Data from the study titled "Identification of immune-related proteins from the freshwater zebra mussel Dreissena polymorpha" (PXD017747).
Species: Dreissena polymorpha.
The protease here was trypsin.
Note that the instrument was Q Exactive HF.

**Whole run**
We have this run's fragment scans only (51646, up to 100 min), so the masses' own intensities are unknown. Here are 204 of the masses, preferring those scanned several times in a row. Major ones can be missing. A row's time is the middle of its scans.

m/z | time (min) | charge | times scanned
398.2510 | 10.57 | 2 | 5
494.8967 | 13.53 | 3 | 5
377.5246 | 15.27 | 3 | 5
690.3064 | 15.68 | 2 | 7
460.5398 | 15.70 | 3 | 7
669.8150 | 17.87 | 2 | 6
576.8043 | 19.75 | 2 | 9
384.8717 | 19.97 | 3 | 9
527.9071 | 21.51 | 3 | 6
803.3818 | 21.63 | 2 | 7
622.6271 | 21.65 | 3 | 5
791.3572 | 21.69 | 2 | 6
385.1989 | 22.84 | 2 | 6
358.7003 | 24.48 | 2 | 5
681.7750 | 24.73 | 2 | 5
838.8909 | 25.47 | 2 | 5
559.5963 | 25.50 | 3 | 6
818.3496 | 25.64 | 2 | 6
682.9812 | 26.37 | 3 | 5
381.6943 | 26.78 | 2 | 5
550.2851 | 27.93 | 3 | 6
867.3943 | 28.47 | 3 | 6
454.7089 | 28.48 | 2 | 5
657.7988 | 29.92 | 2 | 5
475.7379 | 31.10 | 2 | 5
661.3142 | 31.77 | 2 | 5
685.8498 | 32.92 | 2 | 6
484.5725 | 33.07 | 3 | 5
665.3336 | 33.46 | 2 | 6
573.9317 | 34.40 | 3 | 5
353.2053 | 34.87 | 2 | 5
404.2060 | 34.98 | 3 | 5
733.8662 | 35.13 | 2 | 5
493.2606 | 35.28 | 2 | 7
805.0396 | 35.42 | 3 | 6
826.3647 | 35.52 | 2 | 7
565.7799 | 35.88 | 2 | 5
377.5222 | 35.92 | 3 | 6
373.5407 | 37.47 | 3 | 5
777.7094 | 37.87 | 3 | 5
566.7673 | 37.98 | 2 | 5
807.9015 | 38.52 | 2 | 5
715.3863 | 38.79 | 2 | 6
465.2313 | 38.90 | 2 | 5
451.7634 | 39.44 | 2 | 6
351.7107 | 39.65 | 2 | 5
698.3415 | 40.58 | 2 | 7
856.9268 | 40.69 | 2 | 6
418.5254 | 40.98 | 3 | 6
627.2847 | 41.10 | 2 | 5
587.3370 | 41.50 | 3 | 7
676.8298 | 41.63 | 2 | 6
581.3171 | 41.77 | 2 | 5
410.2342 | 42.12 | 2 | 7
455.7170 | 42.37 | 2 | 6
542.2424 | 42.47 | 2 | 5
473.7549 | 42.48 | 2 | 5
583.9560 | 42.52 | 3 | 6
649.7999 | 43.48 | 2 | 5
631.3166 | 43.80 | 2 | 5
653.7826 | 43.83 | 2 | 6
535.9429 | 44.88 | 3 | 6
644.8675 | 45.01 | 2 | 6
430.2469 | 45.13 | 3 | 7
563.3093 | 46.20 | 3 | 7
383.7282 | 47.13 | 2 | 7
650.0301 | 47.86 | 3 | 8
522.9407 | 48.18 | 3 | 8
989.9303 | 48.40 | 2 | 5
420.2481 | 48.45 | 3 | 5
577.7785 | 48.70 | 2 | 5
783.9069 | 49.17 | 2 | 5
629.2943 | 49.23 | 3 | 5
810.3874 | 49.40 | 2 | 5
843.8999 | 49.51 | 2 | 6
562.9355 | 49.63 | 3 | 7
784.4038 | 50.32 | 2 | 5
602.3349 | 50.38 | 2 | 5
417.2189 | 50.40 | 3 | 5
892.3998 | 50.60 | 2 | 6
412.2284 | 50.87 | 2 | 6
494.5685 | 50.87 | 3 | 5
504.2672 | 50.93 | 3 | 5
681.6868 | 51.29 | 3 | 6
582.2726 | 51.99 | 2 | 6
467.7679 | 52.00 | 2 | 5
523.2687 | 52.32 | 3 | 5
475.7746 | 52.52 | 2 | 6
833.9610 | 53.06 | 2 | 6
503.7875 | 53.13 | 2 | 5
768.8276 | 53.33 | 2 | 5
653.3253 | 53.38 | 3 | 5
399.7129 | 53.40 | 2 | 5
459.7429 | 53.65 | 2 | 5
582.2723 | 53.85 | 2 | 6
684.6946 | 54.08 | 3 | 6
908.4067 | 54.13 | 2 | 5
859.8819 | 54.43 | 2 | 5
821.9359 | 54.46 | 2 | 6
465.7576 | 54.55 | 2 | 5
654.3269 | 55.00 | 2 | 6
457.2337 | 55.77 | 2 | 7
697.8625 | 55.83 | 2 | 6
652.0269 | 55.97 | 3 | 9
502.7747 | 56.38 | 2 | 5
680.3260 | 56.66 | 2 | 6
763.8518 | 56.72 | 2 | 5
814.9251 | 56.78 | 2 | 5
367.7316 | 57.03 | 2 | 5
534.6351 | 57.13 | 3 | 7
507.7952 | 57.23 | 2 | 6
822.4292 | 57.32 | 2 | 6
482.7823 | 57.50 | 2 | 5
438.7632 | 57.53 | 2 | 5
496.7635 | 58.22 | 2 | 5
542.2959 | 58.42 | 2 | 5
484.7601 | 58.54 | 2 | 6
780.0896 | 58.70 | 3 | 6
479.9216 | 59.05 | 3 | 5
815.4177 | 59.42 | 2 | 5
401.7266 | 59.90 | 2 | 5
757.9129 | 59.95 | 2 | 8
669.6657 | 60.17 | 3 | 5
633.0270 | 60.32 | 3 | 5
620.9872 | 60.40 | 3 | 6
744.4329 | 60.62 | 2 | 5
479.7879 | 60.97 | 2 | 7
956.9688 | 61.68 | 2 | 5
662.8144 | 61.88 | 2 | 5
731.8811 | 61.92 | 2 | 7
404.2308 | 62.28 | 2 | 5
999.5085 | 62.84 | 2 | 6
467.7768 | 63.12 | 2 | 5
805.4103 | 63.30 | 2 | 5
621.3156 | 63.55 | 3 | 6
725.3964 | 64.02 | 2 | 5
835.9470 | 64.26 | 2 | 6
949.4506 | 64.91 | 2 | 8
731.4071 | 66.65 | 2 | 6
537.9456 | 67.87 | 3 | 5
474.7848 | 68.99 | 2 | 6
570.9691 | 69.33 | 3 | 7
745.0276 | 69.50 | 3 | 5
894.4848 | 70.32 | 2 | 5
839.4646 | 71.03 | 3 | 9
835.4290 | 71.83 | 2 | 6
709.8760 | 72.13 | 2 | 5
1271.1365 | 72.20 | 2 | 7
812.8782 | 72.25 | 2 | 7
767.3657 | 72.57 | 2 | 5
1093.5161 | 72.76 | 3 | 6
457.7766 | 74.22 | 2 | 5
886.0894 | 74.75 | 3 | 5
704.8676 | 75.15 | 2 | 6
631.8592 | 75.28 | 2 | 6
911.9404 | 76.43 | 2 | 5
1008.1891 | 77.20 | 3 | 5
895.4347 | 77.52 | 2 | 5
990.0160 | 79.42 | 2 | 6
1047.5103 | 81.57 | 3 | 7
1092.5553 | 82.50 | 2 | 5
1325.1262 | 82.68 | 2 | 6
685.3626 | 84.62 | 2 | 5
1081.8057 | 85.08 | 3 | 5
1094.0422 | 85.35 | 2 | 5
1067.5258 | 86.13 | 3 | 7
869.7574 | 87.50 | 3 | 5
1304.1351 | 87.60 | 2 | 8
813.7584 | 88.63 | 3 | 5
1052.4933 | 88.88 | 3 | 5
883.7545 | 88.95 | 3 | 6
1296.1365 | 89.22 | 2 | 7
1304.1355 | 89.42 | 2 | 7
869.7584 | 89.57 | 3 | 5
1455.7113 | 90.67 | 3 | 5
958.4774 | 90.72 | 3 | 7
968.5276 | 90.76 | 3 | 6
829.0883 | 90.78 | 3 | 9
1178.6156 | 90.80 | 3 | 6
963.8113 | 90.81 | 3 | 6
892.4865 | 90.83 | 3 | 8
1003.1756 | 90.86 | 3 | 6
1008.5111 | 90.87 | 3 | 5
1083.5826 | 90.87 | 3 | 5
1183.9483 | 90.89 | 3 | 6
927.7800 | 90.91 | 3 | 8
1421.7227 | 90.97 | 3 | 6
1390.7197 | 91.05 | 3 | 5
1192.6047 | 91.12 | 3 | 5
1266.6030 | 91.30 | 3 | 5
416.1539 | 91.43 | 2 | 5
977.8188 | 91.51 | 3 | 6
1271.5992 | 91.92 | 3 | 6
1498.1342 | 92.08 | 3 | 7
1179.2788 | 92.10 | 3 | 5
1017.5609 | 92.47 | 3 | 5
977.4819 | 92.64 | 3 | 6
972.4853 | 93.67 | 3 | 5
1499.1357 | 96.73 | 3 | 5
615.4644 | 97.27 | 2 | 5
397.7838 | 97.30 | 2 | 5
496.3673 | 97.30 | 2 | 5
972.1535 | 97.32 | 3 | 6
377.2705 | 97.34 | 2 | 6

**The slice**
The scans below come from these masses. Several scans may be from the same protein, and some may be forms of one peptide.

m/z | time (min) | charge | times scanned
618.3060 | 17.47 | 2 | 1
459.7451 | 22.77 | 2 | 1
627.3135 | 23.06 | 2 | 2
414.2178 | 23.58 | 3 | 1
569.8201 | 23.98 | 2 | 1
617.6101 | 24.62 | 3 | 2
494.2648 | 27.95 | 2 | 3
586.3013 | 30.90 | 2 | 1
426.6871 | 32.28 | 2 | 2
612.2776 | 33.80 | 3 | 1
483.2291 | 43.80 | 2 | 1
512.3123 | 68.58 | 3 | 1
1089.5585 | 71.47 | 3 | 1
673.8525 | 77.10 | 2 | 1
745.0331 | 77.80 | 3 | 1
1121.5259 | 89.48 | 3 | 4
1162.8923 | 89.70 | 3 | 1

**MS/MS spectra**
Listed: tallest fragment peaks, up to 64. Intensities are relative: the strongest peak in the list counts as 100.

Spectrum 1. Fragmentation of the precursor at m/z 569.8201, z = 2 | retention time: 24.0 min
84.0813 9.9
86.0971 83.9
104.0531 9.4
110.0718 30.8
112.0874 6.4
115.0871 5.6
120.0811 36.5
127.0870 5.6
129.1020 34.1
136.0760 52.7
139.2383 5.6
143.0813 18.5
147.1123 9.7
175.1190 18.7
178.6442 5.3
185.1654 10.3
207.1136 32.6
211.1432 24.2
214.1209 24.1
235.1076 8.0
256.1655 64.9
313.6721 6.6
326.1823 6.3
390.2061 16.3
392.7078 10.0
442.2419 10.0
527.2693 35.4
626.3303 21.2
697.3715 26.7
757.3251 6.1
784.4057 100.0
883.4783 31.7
Assignments:
- 175.1190: y1 +R
- 390.2061: y4 +SGA
- 527.2693: y5 +H
- 626.3303: y6 +V
- 313.6721: y6²⁺
- 697.3715: y7 +A
- 784.4057: y8 +S
- 392.7078: y8²⁺
- 883.4783: y9 +V
- 442.2419: y9²⁺
- 143.0813: b2 +AA
- 256.1655: b3 +L
- 115.0871: a2
- 86.0971: immonium L/I
- 110.0718: immonium H
- 112.0874: immonium R-NH3
Putative peptide: AALVSAVHSGAR - 99%
From: Uncharacterized protein (DPMN_183178, A0A9D4DGX4)

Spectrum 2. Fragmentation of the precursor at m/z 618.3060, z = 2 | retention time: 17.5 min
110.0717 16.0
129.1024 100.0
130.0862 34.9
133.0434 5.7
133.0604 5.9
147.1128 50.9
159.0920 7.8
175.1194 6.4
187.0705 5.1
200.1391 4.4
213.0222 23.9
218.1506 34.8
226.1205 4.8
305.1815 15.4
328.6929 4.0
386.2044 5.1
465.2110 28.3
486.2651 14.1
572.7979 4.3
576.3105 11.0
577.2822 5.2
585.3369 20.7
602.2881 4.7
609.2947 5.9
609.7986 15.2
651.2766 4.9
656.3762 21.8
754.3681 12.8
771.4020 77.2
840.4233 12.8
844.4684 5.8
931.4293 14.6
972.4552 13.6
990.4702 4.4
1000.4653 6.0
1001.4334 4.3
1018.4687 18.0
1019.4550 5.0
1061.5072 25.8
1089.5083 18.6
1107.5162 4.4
Assignments:
- 147.1128: y1 +K
- 218.1506: y2 +A
- 305.1815: y3 +S
- 465.2110: y4 +C(+57.02)
- 651.2766: y6 +AD
- 486.2651: b4
- 585.3369: b5 +V
- 656.3762: b6 +A
- 328.6929: b6²⁺
- 771.4020: b7 +D
- 386.2044: b7²⁺
- 931.4293: b8 +C(+57.02)
- 1018.4687: b9 +S
- 1089.5083: b10 +A
- 129.1024: y1-H2O
- 130.0862: y1-NH3
- 200.1391: y2-H2O
- 1061.5072: y10-H2O
- 754.3681: b7-NH3
- 1000.4653: b9-H2O
- 1001.4334: b9-NH3
- 990.4702: a9
- 609.2947: parent-H2O²⁺
- 609.7986: parent-NH3²⁺
- 187.0705: int(AD)
- 133.0434: immonium C(cam)
Putative peptide: RLSEVADC(+57.02)SAK - 99%
From: Uncharacterized protein (DPMN_092321, A0A9D4R0W2)

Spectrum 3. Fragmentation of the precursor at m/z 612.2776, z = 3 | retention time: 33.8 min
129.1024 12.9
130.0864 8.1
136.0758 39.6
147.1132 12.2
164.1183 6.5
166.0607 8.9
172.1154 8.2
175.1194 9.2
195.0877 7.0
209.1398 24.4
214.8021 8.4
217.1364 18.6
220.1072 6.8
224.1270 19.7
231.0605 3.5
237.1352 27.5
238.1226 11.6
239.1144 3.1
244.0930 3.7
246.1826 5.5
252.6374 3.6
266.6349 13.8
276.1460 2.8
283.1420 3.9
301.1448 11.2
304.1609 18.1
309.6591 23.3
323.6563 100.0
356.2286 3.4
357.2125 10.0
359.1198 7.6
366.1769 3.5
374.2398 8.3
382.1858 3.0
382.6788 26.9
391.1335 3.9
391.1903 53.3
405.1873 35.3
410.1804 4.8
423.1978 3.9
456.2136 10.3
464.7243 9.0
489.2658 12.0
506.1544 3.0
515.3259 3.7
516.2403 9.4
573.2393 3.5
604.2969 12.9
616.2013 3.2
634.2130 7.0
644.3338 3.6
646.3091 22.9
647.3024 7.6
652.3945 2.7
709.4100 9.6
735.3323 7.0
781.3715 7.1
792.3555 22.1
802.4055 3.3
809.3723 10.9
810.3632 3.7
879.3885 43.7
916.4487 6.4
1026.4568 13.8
Assignments:
- 147.1132: y1 +K
- 246.1826: y2 +V
- 374.2398: y3 +Q
- 489.2658: y4 +D
- 604.2969: y5 +D
- 735.3323: y6 +M
- 792.3555: y7 +G
- 879.3885: y8 +S
- 1026.4568: y9 +F
- 237.1352: b2 +HV
- 238.1226: b4²⁺ +TH
- 266.6349: b5²⁺ +G
- 646.3091: b6 +N
- 323.6563: b6²⁺
- 809.3723: b7 +Y
- 405.1873: b7²⁺
- 129.1024: y1-H2O
- 130.0864: y1-NH3
- 356.2286: y3-H2O
- 357.2125: y3-NH3
- 209.1398: a2
- 781.3715: a7
- 195.0877: int(HG)
- 231.0605: int(DD)
- 239.1144: int(TH)
- 244.0930: int(DQ)
- 359.1198: int(DDQ)
- 410.1804: int(THGN)
- 136.0758: immonium Y
Putative peptide: HVTHGNYFSGMDDQVK - 99%
From: Fascin (DPMN_023724, A0A9D4LMM8)

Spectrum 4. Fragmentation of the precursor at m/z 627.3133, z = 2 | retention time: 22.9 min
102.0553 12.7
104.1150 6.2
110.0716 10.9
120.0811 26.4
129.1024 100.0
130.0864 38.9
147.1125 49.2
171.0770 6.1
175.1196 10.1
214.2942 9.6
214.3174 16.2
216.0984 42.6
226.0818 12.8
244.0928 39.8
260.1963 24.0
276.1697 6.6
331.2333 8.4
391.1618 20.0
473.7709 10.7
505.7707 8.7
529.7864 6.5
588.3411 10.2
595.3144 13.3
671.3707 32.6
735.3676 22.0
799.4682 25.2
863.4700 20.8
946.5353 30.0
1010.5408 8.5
Assignments:
- 147.1125: y1 +K
- 260.1963: y2 +L
- 331.2333: y3 +A
- 588.3411: y5 +EQ
- 735.3676: y6 +M(+15.99)
- 863.4700: y7 +K
- 1010.5408: y8 +F
- 505.7707: y8²⁺
- 244.0928: b2 +NE
- 391.1618: b3 +F
- 129.1024: y1-H2O
- 130.0864: y1-NH3
- 671.3707: y6-CH4SO
- 799.4682: y7-CH4SO
- 946.5353: y8-CH4SO
- 473.7709: y8-CH4SO²⁺
- 226.0818: b2-H2O
- 216.0984: a2
- 595.3144: parent-CH4SO²⁺
- 276.1697: int(FK)
- 102.0553: immonium E
- 120.0811: immonium F
Putative peptide: NEFKM(+15.99)EQALK - 99%
From: a variant or close relative of Uncharacterized protein (DPMN_096589, A0A9D4L9P0)

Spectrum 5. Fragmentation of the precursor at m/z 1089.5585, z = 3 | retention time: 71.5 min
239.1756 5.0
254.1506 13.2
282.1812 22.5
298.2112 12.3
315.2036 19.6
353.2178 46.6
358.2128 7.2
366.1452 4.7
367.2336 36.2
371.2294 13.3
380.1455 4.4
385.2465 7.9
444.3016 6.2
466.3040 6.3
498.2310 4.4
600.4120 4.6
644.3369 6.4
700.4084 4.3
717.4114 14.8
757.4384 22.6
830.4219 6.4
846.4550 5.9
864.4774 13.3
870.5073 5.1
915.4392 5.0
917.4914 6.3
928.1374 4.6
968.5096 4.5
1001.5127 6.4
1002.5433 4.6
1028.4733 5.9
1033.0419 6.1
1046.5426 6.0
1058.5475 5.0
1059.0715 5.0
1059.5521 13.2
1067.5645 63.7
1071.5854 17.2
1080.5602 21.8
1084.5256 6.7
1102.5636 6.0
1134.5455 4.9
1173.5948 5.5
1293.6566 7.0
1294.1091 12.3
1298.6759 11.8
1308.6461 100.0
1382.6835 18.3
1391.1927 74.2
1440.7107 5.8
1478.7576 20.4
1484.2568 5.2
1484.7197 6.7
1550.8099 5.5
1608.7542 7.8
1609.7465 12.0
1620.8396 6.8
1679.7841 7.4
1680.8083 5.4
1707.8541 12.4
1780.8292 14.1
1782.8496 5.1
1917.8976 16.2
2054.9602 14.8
Assignments:
- 717.4114: y6
- 846.4550: y7 +E
- 917.4914: y8 +A
- 1608.7542: y15
- 1679.7841: y16 +A
- 1780.8292: y17 +T
- 1917.8976: y18 +H
- 2054.9602: y19 +H
- 1084.5256: y20²⁺ +I
- 1391.1927: y26²⁺
- 1440.7107: y27²⁺ +V
- 298.2112: b3 +LAI
- 385.2465: b4 +S
- 1382.6835: y26-NH3²⁺
- 367.2336: b4-H2O
- 466.3040: b5-H2O
- 254.1506: int(PVG)
- 353.2178: int(VPVG)
- 371.2294: int(AISV)
- 1609.7465: y15 isotope
Putative peptide: LAISVPVGNFVIHHTAGGSC(+57.02)TTQAEC(+57.02)IGLVR isolated at M+2 - 90%
From: Peptidoglycan-recognition protein (DPMN_065851, A0A9D3YWQ1)

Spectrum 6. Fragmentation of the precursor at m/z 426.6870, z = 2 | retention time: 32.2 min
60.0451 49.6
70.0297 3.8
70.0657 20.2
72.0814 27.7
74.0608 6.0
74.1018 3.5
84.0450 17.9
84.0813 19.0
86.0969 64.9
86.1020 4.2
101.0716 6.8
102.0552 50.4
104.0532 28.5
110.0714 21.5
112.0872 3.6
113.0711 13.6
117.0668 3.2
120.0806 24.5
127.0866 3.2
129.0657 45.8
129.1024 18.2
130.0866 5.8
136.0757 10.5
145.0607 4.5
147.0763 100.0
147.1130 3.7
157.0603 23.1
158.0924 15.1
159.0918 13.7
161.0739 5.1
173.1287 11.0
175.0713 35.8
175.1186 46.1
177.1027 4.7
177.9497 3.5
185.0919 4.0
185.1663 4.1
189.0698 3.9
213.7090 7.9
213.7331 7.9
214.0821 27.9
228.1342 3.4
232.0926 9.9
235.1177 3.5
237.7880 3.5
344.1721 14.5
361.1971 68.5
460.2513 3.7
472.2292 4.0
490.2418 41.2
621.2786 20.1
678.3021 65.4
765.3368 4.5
Assignments:
- 175.1186: y1 +R
- 361.1971: y2 +W
- 490.2418: y3 +E
- 621.2786: y4 +M
- 678.3021: y5 +G
- 765.3368: y6 +S
- 175.0713: b2 +SS
- 232.0926: b3 +G
- 158.0924: y1-NH3
- 344.1721: y2-NH3
- 472.2292: y3-H2O
- 157.0603: b2-H2O
- 214.0821: b3-H2O
- 60.0451: a1
- 147.0763: a2
- 117.0668: int(SG-CO)
- 145.0607: int(SG)
- 161.0739: int(GM-CO)
- 189.0698: int(GM)
- 84.0450: immonium E-H2O
- 102.0552: immonium E
- 104.0532: immonium M
- 112.0872: immonium R-NH3
- 159.0918: immonium W
Putative peptide: SSGMEWR - 99%
From: Fascin (DPMN_023724, A0A9D4LMM8)

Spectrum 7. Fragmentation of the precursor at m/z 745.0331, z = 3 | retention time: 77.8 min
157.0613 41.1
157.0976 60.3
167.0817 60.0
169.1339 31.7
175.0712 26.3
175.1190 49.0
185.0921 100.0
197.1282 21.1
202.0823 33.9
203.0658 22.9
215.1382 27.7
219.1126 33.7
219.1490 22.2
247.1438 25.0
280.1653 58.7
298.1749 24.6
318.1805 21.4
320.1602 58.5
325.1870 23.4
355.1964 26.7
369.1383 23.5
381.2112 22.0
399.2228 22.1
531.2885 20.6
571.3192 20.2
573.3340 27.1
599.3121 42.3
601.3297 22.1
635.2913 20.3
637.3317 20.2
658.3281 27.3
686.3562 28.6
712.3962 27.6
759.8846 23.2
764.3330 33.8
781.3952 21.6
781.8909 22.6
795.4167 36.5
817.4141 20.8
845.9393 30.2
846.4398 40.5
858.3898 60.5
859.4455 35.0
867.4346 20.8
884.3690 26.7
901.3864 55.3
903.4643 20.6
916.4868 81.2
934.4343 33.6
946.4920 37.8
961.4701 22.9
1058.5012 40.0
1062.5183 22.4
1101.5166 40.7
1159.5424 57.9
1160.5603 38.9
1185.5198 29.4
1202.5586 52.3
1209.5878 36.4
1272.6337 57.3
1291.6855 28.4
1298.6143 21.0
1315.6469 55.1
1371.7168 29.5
Assignments: none made
Putative peptide: no reliable match

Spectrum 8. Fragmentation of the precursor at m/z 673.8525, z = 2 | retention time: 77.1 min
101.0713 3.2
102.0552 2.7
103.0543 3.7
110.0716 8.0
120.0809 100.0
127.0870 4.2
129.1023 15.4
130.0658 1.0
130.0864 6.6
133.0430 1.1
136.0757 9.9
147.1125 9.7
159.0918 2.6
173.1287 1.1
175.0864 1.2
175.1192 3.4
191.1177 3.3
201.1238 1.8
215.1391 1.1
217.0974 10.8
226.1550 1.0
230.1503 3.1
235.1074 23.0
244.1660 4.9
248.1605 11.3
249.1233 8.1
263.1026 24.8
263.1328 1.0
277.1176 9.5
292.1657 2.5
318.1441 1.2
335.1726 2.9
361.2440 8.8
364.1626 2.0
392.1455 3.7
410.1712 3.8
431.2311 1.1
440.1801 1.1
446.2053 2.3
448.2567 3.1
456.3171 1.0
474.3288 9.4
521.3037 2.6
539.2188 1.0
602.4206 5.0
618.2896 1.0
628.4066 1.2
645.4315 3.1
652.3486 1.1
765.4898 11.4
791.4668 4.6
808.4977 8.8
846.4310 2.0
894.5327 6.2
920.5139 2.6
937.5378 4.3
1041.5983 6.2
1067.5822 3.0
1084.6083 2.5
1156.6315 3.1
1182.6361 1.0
Assignments:
- 147.1125: y1 +K
- 248.1605: y2 +T
- 361.2440: y3 +L
- 474.3288: y4 +L
- 645.4315: y5 +K(+43.01)
- 808.4977: y6 +Y
- 937.5378: y7 +E
- 1084.6083: y8 +F
- 263.1026: b2 +FD
- 410.1712: b3 +F
- 539.2188: b4 +E
- 129.1023: y1-H2O
- 130.0864: y1-NH3
- 230.1503: y2-H2O
- 456.3171: y4-H2O
- 628.4066: y5-NH3
- 791.4668: y6-NH3
- 920.5139: y7-NH3
- 1067.5822: y8-NH3
- 235.1074: a2
- 215.1391: int(LT)
- 249.1233: int(FE-CO)
- 277.1176: int(FE)
- 335.1726: int(YK(+43.01))
- 392.1455: int(DFE)
- 440.1801: int(FEY)
- 448.2567: int(YK(+43.01)L)
- 102.0552: immonium E
- 120.0809: immonium F
- 136.0757: immonium Y
Putative peptide: FDFEYK(+43.01)LLTK - 90%
From: Uncharacterized protein (DPMN_027815, A0A9D4LVZ1)

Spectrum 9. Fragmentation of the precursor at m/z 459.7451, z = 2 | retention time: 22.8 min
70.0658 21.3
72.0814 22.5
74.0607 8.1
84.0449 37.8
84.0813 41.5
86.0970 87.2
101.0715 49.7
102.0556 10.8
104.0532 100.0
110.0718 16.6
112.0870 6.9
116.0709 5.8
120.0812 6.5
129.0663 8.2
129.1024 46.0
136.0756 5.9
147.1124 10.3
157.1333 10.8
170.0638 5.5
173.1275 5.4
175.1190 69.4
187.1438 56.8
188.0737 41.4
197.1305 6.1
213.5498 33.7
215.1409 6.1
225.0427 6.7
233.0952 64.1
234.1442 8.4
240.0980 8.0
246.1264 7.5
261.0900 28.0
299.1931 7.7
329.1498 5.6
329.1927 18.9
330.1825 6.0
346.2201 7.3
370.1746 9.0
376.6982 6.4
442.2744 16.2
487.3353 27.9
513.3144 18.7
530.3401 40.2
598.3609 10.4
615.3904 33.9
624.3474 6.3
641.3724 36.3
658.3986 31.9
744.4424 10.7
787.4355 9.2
Assignments:
- 175.1190: y1 +R
- 346.2201: y2 +K(+43.01)
- 530.3401: y4 +AL
- 658.3986: y5 +Q
- 787.4355: y6 +E
- 261.0900: b2 +ME
- 329.1927: y2-NH3
- 442.2744: y3-NH3
- 513.3144: y4-NH3
- 641.3724: y5-NH3
- 233.0952: a2
- 84.0449: immonium E-H2O
- 86.0970: immonium L/I
- 101.0715: immonium Q
- 102.0556: immonium E
- 104.0532: immonium M
- 112.0870: immonium R-NH3
Putative peptide: MEQALK(+43.01)R - 90%
From: Uncharacterized protein (DPMN_096589, A0A9D4L9P0)

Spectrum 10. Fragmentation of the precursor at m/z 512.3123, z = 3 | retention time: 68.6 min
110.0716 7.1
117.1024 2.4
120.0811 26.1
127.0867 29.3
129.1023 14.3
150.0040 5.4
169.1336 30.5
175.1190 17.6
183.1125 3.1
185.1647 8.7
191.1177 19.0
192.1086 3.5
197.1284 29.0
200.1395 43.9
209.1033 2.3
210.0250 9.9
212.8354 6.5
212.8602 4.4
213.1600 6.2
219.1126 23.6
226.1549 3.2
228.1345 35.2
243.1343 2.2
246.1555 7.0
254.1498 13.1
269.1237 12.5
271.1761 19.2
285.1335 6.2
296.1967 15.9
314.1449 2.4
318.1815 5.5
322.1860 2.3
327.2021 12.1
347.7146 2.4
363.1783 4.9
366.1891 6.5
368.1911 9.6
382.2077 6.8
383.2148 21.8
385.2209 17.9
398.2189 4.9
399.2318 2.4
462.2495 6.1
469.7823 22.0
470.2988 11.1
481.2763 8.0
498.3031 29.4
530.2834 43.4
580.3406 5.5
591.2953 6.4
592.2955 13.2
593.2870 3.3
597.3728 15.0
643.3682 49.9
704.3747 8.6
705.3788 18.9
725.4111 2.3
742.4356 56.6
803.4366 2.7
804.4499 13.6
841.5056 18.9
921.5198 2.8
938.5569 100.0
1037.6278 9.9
Assignments: none made
Putative peptide: no reliable match
Several fragments fit a peptide of similar m/z: AFVLEVMGR (2+, m/z 511.28): y1 175.1190, b2 219.1126, b3 318.1815, y3 363.1783, y4 462.2495, y5 591.2953, y6 704.3747

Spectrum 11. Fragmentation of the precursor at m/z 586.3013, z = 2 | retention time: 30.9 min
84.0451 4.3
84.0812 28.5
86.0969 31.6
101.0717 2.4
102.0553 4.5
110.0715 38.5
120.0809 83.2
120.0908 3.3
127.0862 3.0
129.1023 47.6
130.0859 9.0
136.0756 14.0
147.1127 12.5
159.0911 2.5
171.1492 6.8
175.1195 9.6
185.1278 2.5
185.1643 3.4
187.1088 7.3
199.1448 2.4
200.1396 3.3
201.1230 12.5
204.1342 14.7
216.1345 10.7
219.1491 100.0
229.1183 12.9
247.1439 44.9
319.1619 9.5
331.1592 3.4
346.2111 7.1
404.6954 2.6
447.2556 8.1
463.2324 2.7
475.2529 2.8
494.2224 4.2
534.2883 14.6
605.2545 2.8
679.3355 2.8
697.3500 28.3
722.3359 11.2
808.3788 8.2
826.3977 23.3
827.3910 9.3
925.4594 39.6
Assignments:
- 147.1127: y1 +K
- 204.1342: y2 +G
- 319.1619: y3 +D
- 447.2556: y4 +K
- 534.2883: y5 +S
- 697.3500: y6 +Y
- 826.3977: y7 +E
- 925.4594: y8 +V
- 463.2324: y8²⁺
- 247.1439: b2 +FV
- 346.2111: b3 +V
- 475.2529: b4 +E
- 129.1023: y1-H2O
- 130.0859: y1-NH3
- 187.1088: y2-NH3
- 679.3355: y6-H2O
- 808.3788: y7-H2O
- 404.6954: y7-H2O²⁺
- 219.1491: a2
- 171.1492: int(VV-CO)
- 199.1448: int(VV)
- 201.1230: int(VE-CO)
- 216.1345: int(SK)
- 229.1183: int(VE)
- 331.1592: int(SKD)
- 494.2224: int(YSKD)
- 84.0451: immonium E-H2O
- 84.0812: immonium K-NH3
- 102.0553: immonium E
- 120.0809: immonium F
- 136.0756: immonium Y
Putative peptide: FVVEYSKDGK - 99%
From: Fascin (DPMN_023724, A0A9D4LMM8)

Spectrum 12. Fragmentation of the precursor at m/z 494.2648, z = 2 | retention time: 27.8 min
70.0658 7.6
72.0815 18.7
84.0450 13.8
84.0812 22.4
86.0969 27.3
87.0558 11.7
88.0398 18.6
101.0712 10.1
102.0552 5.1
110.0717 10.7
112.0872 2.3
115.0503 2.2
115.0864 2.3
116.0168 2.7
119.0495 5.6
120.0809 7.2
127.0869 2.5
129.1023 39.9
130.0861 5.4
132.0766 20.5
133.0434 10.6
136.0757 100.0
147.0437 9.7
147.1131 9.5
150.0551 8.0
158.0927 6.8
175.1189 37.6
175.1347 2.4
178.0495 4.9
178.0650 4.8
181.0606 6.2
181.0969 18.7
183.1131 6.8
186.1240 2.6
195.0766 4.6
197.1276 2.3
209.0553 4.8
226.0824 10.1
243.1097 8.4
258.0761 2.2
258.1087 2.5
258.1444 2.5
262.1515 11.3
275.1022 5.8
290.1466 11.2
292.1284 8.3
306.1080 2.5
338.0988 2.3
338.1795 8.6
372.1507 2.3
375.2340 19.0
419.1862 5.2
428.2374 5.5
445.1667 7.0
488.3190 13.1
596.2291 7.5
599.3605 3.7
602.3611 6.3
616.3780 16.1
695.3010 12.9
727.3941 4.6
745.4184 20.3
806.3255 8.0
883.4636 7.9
Assignments:
- 175.1189: y1 +R
- 262.1515: y2 +S
- 375.2340: y3 +L
- 488.3190: y4 +I
- 616.3780: y5 +Q
- 745.4184: y6 +E
- 243.1097: b2 +NQ
- 372.1507: b3 +E
- 158.0927: y1-NH3
- 428.2374: y7-H2O²⁺
- 226.0824: b2-NH3
- 87.0558: a1
- 84.0450: immonium E-H2O
- 86.0969: immonium L/I
- 101.0712: immonium Q
- 102.0552: immonium E
- 112.0872: immonium R-NH3
Putative peptide: NQEQILSR - 95%
From: Uncharacterized protein (DPMN_092321, A0A9D4R0W2)

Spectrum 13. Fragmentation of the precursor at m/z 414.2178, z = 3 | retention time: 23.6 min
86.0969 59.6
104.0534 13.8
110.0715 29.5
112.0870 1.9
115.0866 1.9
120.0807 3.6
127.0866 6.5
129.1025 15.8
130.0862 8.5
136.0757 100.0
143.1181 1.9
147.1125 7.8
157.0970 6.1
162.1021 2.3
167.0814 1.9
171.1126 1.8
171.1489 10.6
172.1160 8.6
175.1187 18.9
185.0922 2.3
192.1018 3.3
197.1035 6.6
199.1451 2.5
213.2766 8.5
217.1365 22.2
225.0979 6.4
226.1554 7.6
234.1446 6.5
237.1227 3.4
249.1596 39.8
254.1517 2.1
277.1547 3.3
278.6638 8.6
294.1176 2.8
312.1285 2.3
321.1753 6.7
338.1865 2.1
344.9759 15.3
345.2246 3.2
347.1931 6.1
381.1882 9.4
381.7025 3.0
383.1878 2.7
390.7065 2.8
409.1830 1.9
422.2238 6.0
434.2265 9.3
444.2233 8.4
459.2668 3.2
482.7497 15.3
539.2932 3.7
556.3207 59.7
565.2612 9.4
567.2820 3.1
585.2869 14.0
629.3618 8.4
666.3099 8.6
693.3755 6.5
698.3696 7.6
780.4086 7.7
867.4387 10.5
Assignments:
- 175.1187: y1 +R
- 345.2246: y3 +GI
- 459.2668: y4 +N
- 556.3207: y5 +P
- 278.6638: y5²⁺
- 693.3755: y6 +H
- 347.1931: y6²⁺
- 780.4086: y7 +S
- 390.7065: y7²⁺
- 867.4387: y8 +S
- 434.2265: y8²⁺
- 482.7497: y9²⁺ +P
- 277.1547: b2 +IY
- 539.2932: y5-NH3
- 381.7025: y7-H2O²⁺
- 249.1596: a2
- 143.1181: int(GI-CO)
- 157.0970: int(PS-CO)
- 167.0814: int(PS-H2O)
- 171.1126: int(GI)
- 185.0922: int(PS)
- 197.1035: int(SH-CO)
- 225.0979: int(SH)
- 294.1176: int(SSH-H2O)
- 312.1285: int(SSH)
- 409.1830: int(PSSH)
- 86.0969: immonium L/I
- 110.0715: immonium H
- 112.0870: immonium R-NH3
- 136.0757: immonium Y
Putative peptide: IYPSSHPNGIR - 99%
From: Fibrinogen C-terminal domain-containing protein (DPMN_145593, A0A9D4F710)
Likely co-fragmented peptide: MLYTSSK (2+, m/z 415.21): y1 147.1125, y2 234.1446, y3 321.1753, y4 422.2238, y5 585.2869, y6 698.3696

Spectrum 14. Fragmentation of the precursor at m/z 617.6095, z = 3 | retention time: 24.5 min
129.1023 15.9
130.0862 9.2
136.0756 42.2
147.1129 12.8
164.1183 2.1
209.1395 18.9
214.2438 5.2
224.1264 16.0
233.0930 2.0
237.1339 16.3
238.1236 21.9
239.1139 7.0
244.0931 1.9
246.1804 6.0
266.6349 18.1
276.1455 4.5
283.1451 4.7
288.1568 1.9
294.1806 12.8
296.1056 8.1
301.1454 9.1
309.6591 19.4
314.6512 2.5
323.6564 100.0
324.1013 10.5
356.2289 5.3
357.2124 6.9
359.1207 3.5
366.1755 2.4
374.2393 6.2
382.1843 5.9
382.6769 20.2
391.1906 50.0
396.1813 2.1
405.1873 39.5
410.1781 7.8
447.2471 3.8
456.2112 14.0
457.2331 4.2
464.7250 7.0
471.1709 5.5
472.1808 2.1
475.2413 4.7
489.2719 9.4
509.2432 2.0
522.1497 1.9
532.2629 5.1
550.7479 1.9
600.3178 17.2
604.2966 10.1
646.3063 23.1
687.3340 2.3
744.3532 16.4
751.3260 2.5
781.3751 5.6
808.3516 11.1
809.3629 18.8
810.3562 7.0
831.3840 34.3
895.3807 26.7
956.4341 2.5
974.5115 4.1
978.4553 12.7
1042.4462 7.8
Against scan 3, this peptide measures about 16.00 Da heavier. Shared peaks include that scan's b6²⁺, b7, b7²⁺, y1, y2, y3, y4 and y5. Shifted by that mass: that scan's y6 to 751.3260, y7 to 808.3516, y8 to 895.3807, y9 to 1042.4462.
Assignments:
- 147.1129: y1 +K
- 246.1804: y2 +V
- 374.2393: y3 +Q
- 489.2719: y4 +D
- 604.2966: y5 +D
- 751.3260: y6 +M(+15.99)
- 808.3516: y7 +G
- 895.3807: y8 +S
- 1042.4462: y9 +F
- 237.1339: b2 +HV
- 475.2413: b4 +TH
- 238.1236: b4²⁺
- 532.2629: b5 +G
- 266.6349: b5²⁺
- 646.3063: b6 +N
- 323.6564: b6²⁺
- 809.3629: b7 +Y
- 405.1873: b7²⁺
- 956.4341: b8 +F
- 550.7479: b10²⁺ +SG
- 129.1023: y1-H2O
- 130.0862: y1-NH3
- 356.2289: y3-H2O
- 357.2124: y3-NH3
- 687.3340: y6-CH4SO
- 744.3532: y7-CH4SO
- 831.3840: y8-CH4SO
- 978.4553: y9-CH4SO
- 457.2331: b4-H2O
- 314.6512: b6-H2O²⁺
- 396.1813: b7-H2O²⁺
- 209.1395: a2
- 447.2471: a4
- 781.3751: a7
- 239.1139: int(TH)
- 244.0931: int(DQ)
- 359.1207: int(DDQ)
- 410.1781: int(THGN)
- 136.0756: immonium Y
Putative peptide: HVTHGNYFSGM(+15.99)DDQVK - 99%
From: Fascin (DPMN_023724, A0A9D4LMM8)

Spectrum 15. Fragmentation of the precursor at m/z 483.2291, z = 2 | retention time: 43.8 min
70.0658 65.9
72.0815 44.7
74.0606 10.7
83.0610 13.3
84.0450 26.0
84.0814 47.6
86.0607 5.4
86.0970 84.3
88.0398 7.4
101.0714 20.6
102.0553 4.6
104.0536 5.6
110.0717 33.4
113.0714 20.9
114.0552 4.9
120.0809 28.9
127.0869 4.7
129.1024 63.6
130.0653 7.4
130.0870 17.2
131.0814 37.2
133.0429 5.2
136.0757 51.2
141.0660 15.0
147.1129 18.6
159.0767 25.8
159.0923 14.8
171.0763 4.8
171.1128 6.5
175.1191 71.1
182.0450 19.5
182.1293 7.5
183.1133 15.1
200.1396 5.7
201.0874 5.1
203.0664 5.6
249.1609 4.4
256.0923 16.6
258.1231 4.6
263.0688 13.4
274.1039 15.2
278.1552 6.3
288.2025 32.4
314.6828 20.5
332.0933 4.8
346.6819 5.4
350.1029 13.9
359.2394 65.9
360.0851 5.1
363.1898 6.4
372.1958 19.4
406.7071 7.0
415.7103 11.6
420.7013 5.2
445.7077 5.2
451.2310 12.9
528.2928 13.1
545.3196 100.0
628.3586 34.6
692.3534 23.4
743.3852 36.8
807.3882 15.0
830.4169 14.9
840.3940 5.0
Assignments:
- 175.1191: y1 +R
- 288.2025: y2 +L
- 359.2394: y3 +A
- 545.3196: y4 +W
- 692.3534: y5 +M(+15.99)
- 346.6819: y5²⁺
- 807.3882: y6 +D
- 159.0767: b2 +AS
- 274.1039: b3 +D
- 528.2928: y4-NH3
- 628.3586: y5-CH4SO
- 314.6828: y5-CH4SO²⁺
- 743.3852: y6-CH4SO
- 830.4169: y7-CH4SO
- 141.0660: b2-H2O
- 256.0923: b3-H2O
- 131.0814: a2
- 451.2310: parent-CH4SO²⁺
- 203.0664: int(SD)
- 258.1231: int(WA)
- 263.0688: int(DM(+15.99))
- 332.0933: int(SDM(+15.99)-H2O)
- 350.1029: int(SDM(+15.99))
- 86.0970: immonium L/I
- 88.0398: immonium D
- 104.0536: immonium M
- 159.0923: immonium W
Putative peptide: ASDM(+15.99)WALR - 99%
From: Fascin (DPMN_023724, A0A9D4LMM8)

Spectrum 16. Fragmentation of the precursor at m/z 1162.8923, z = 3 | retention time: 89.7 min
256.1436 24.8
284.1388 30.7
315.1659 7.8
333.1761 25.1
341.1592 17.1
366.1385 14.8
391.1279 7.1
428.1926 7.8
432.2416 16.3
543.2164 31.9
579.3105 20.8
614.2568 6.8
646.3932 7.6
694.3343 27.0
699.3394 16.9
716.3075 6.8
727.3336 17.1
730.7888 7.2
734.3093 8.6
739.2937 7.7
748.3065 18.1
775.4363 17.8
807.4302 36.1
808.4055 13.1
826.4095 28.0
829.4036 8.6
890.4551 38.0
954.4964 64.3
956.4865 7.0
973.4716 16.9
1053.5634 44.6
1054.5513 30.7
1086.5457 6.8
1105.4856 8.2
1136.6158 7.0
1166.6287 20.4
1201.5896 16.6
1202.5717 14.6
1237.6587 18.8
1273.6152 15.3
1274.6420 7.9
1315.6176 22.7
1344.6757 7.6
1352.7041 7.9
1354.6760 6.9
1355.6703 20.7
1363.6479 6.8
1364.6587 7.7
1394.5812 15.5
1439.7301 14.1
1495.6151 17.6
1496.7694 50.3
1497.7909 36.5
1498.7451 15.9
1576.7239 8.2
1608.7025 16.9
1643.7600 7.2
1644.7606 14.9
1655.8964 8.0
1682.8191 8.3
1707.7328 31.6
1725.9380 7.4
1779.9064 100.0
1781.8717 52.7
Assignments:
- 333.1761: y3 +EGK
- 432.2416: y4 +V
- 579.3105: y5 +F
- 694.3343: y6 +D
- 807.4302: y7 +L
- 954.4964: y8 +F
- 1053.5634: y9 +V
- 1166.6287: y10 +L
- 1237.6587: y11 +A
- 1352.7041: y12 +D
- 1439.7301: y13 +S
- 1496.7694: y14 +G
- 1682.8191: y15 +W
- 1779.9064: y16 +P
- 890.4551: y16²⁺
- 829.4036: b7
- 1105.4856: b9 +M(+15.99)E
- 1495.6151: b12 +C(+57.02)TE
- 748.3065: b12²⁺
- 1608.7025: b13 +I
- 1707.7328: b14 +V
- 315.1659: y3-H2O
- 739.2937: b12-H2O²⁺
- 1643.7600: b14-CH4SO
- 256.1436: int(PW-CO)
- 284.1388: int(PW)
- 341.1592: int(PWG)
- 391.1279: int(NEM(+15.99))
- 428.1926: int(PWGS)
- 543.2164: int(PWGSD)
- 614.2568: int(PWGSDA)
Putative peptide: LNKETNEM(+15.99)EC(+57.02)TEIVPWGSDALVFLDFVEGK - 99%
From: Fascin (DPMN_023724, A0A9D4LMM8)

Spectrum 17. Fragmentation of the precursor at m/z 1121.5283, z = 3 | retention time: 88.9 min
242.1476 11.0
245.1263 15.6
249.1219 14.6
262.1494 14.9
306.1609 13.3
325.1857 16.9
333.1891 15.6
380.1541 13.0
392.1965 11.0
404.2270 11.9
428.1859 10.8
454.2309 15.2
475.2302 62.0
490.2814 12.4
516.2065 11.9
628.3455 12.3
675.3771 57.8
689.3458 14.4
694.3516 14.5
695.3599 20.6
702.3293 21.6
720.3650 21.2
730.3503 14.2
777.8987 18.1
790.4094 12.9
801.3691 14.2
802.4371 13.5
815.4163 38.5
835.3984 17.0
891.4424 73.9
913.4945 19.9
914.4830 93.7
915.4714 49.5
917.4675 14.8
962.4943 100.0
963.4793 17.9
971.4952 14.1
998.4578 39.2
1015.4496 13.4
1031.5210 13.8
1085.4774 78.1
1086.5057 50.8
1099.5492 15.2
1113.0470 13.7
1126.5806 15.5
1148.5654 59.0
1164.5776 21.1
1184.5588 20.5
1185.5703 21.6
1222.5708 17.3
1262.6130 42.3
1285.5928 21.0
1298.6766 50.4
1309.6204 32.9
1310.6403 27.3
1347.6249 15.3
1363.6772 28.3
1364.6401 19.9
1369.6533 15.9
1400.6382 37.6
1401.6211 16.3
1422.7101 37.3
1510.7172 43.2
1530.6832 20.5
Assignments:
- 262.1494: y2 +SR
- 333.1891: y3 +A
- 404.2270: y4 +A
- 675.3771: y7 +GTL
- 790.4094: y8 +D
- 891.4424: y9 +T
- 962.4943: y10 +A
- 1148.5654: y11 +W
- 1262.6130: y12 +N
- 1363.6772: y13 +T
- 1510.7172: y14 +F
- 1530.6832: y26²⁺
- 245.1263: y2-NH3
- 1184.5588: b11-NH3
- 325.1857: int(PNI)
- 454.2309: int(PNIE)
- 1185.5703: b11-NH3 isotope
Putative peptide: TVTPNIEFQGNDYWWFTNWATDGTLAASR isolated at M+1 - 85% or anything else - 15%
From: Uncharacterized protein (DPMN_183178, A0A9D4DGX4)

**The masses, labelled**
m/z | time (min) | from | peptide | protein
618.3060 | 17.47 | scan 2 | RLSEVADC(+57.02)SAK | Uncharacterized protein (A0A9D4R0W2)
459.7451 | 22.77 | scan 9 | MEQALK(+43.01)R | Uncharacterized protein (A0A9D4L9P0)
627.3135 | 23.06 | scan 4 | NEFKM(+15.99)EQALK | a variant or close relative of Uncharacterized protein (A0A9D4L9P0)
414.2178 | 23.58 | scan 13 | IYPSSHPNGIR | Fibrinogen C-terminal domain-containing protein (A0A9D4F710)
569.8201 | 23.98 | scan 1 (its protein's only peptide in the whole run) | AALVSAVHSGAR | Uncharacterized protein (A0A9D4DGX4) (rests on one peptide)
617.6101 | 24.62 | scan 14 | HVTHGNYFSGM(+15.99)DDQVK | Fascin (A0A9D4LMM8)
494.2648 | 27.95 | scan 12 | NQEQILSR | Uncharacterized protein (A0A9D4R0W2)
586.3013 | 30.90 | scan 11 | FVVEYSKDGK | Fascin (A0A9D4LMM8)
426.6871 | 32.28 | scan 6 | SSGMEWR | Fascin (A0A9D4LMM8)
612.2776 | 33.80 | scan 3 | HVTHGNYFSGMDDQVK | Fascin (A0A9D4LMM8)
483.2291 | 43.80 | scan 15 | ASDM(+15.99)WALR | Fascin (A0A9D4LMM8)
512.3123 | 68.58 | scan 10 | unknown | -
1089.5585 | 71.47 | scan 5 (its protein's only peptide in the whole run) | LAISVPVGNFVIHHTAGGSC(+57.02)TTQAEC(+57.02)IGLVR isolated at M+2 | Peptidoglycan-recognition protein (A0A9D3YWQ1) (rests on one peptide)
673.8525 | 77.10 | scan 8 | FDFEYK(+43.01)LLTK | Uncharacterized protein (A0A9D4LVZ1)
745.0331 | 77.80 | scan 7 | unknown | -
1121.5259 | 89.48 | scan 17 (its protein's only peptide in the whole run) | TVTPNIEFQGNDYWWFTNWATDGTLAASR isolated at M+1 | Uncharacterized protein (A0A9D4DGX4) (rests on one peptide)
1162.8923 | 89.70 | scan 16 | LNKETNEM(+15.99)EC(+57.02)TEIVPWGSDALVFLDFVEGK | Fascin (A0A9D4LMM8)

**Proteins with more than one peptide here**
- Scans 1 and 17: 2 peptides of Uncharacterized protein (DPMN_183178, A0A9D4DGX4). These scans cover residues 213-241 and 402-413 of its 506 residues.
- Scans 2 and 12: 2 peptides of Uncharacterized protein (DPMN_092321, A0A9D4R0W2). These scans cover residues 72-82 and 133-140 of its 250 residues.
- Scans 3, 6, 11, 14, 15 and 16: 5 peptides of Fascin (DPMN_023724, A0A9D4LMM8). These scans cover residues 11-17, 92-101, 106-121, 156-185 and 301-308 of its 494 residues.
- Scans 4 and 9: 2 peptides of Uncharacterized protein (DPMN_096589, A0A9D4L9P0) or of its close relatives.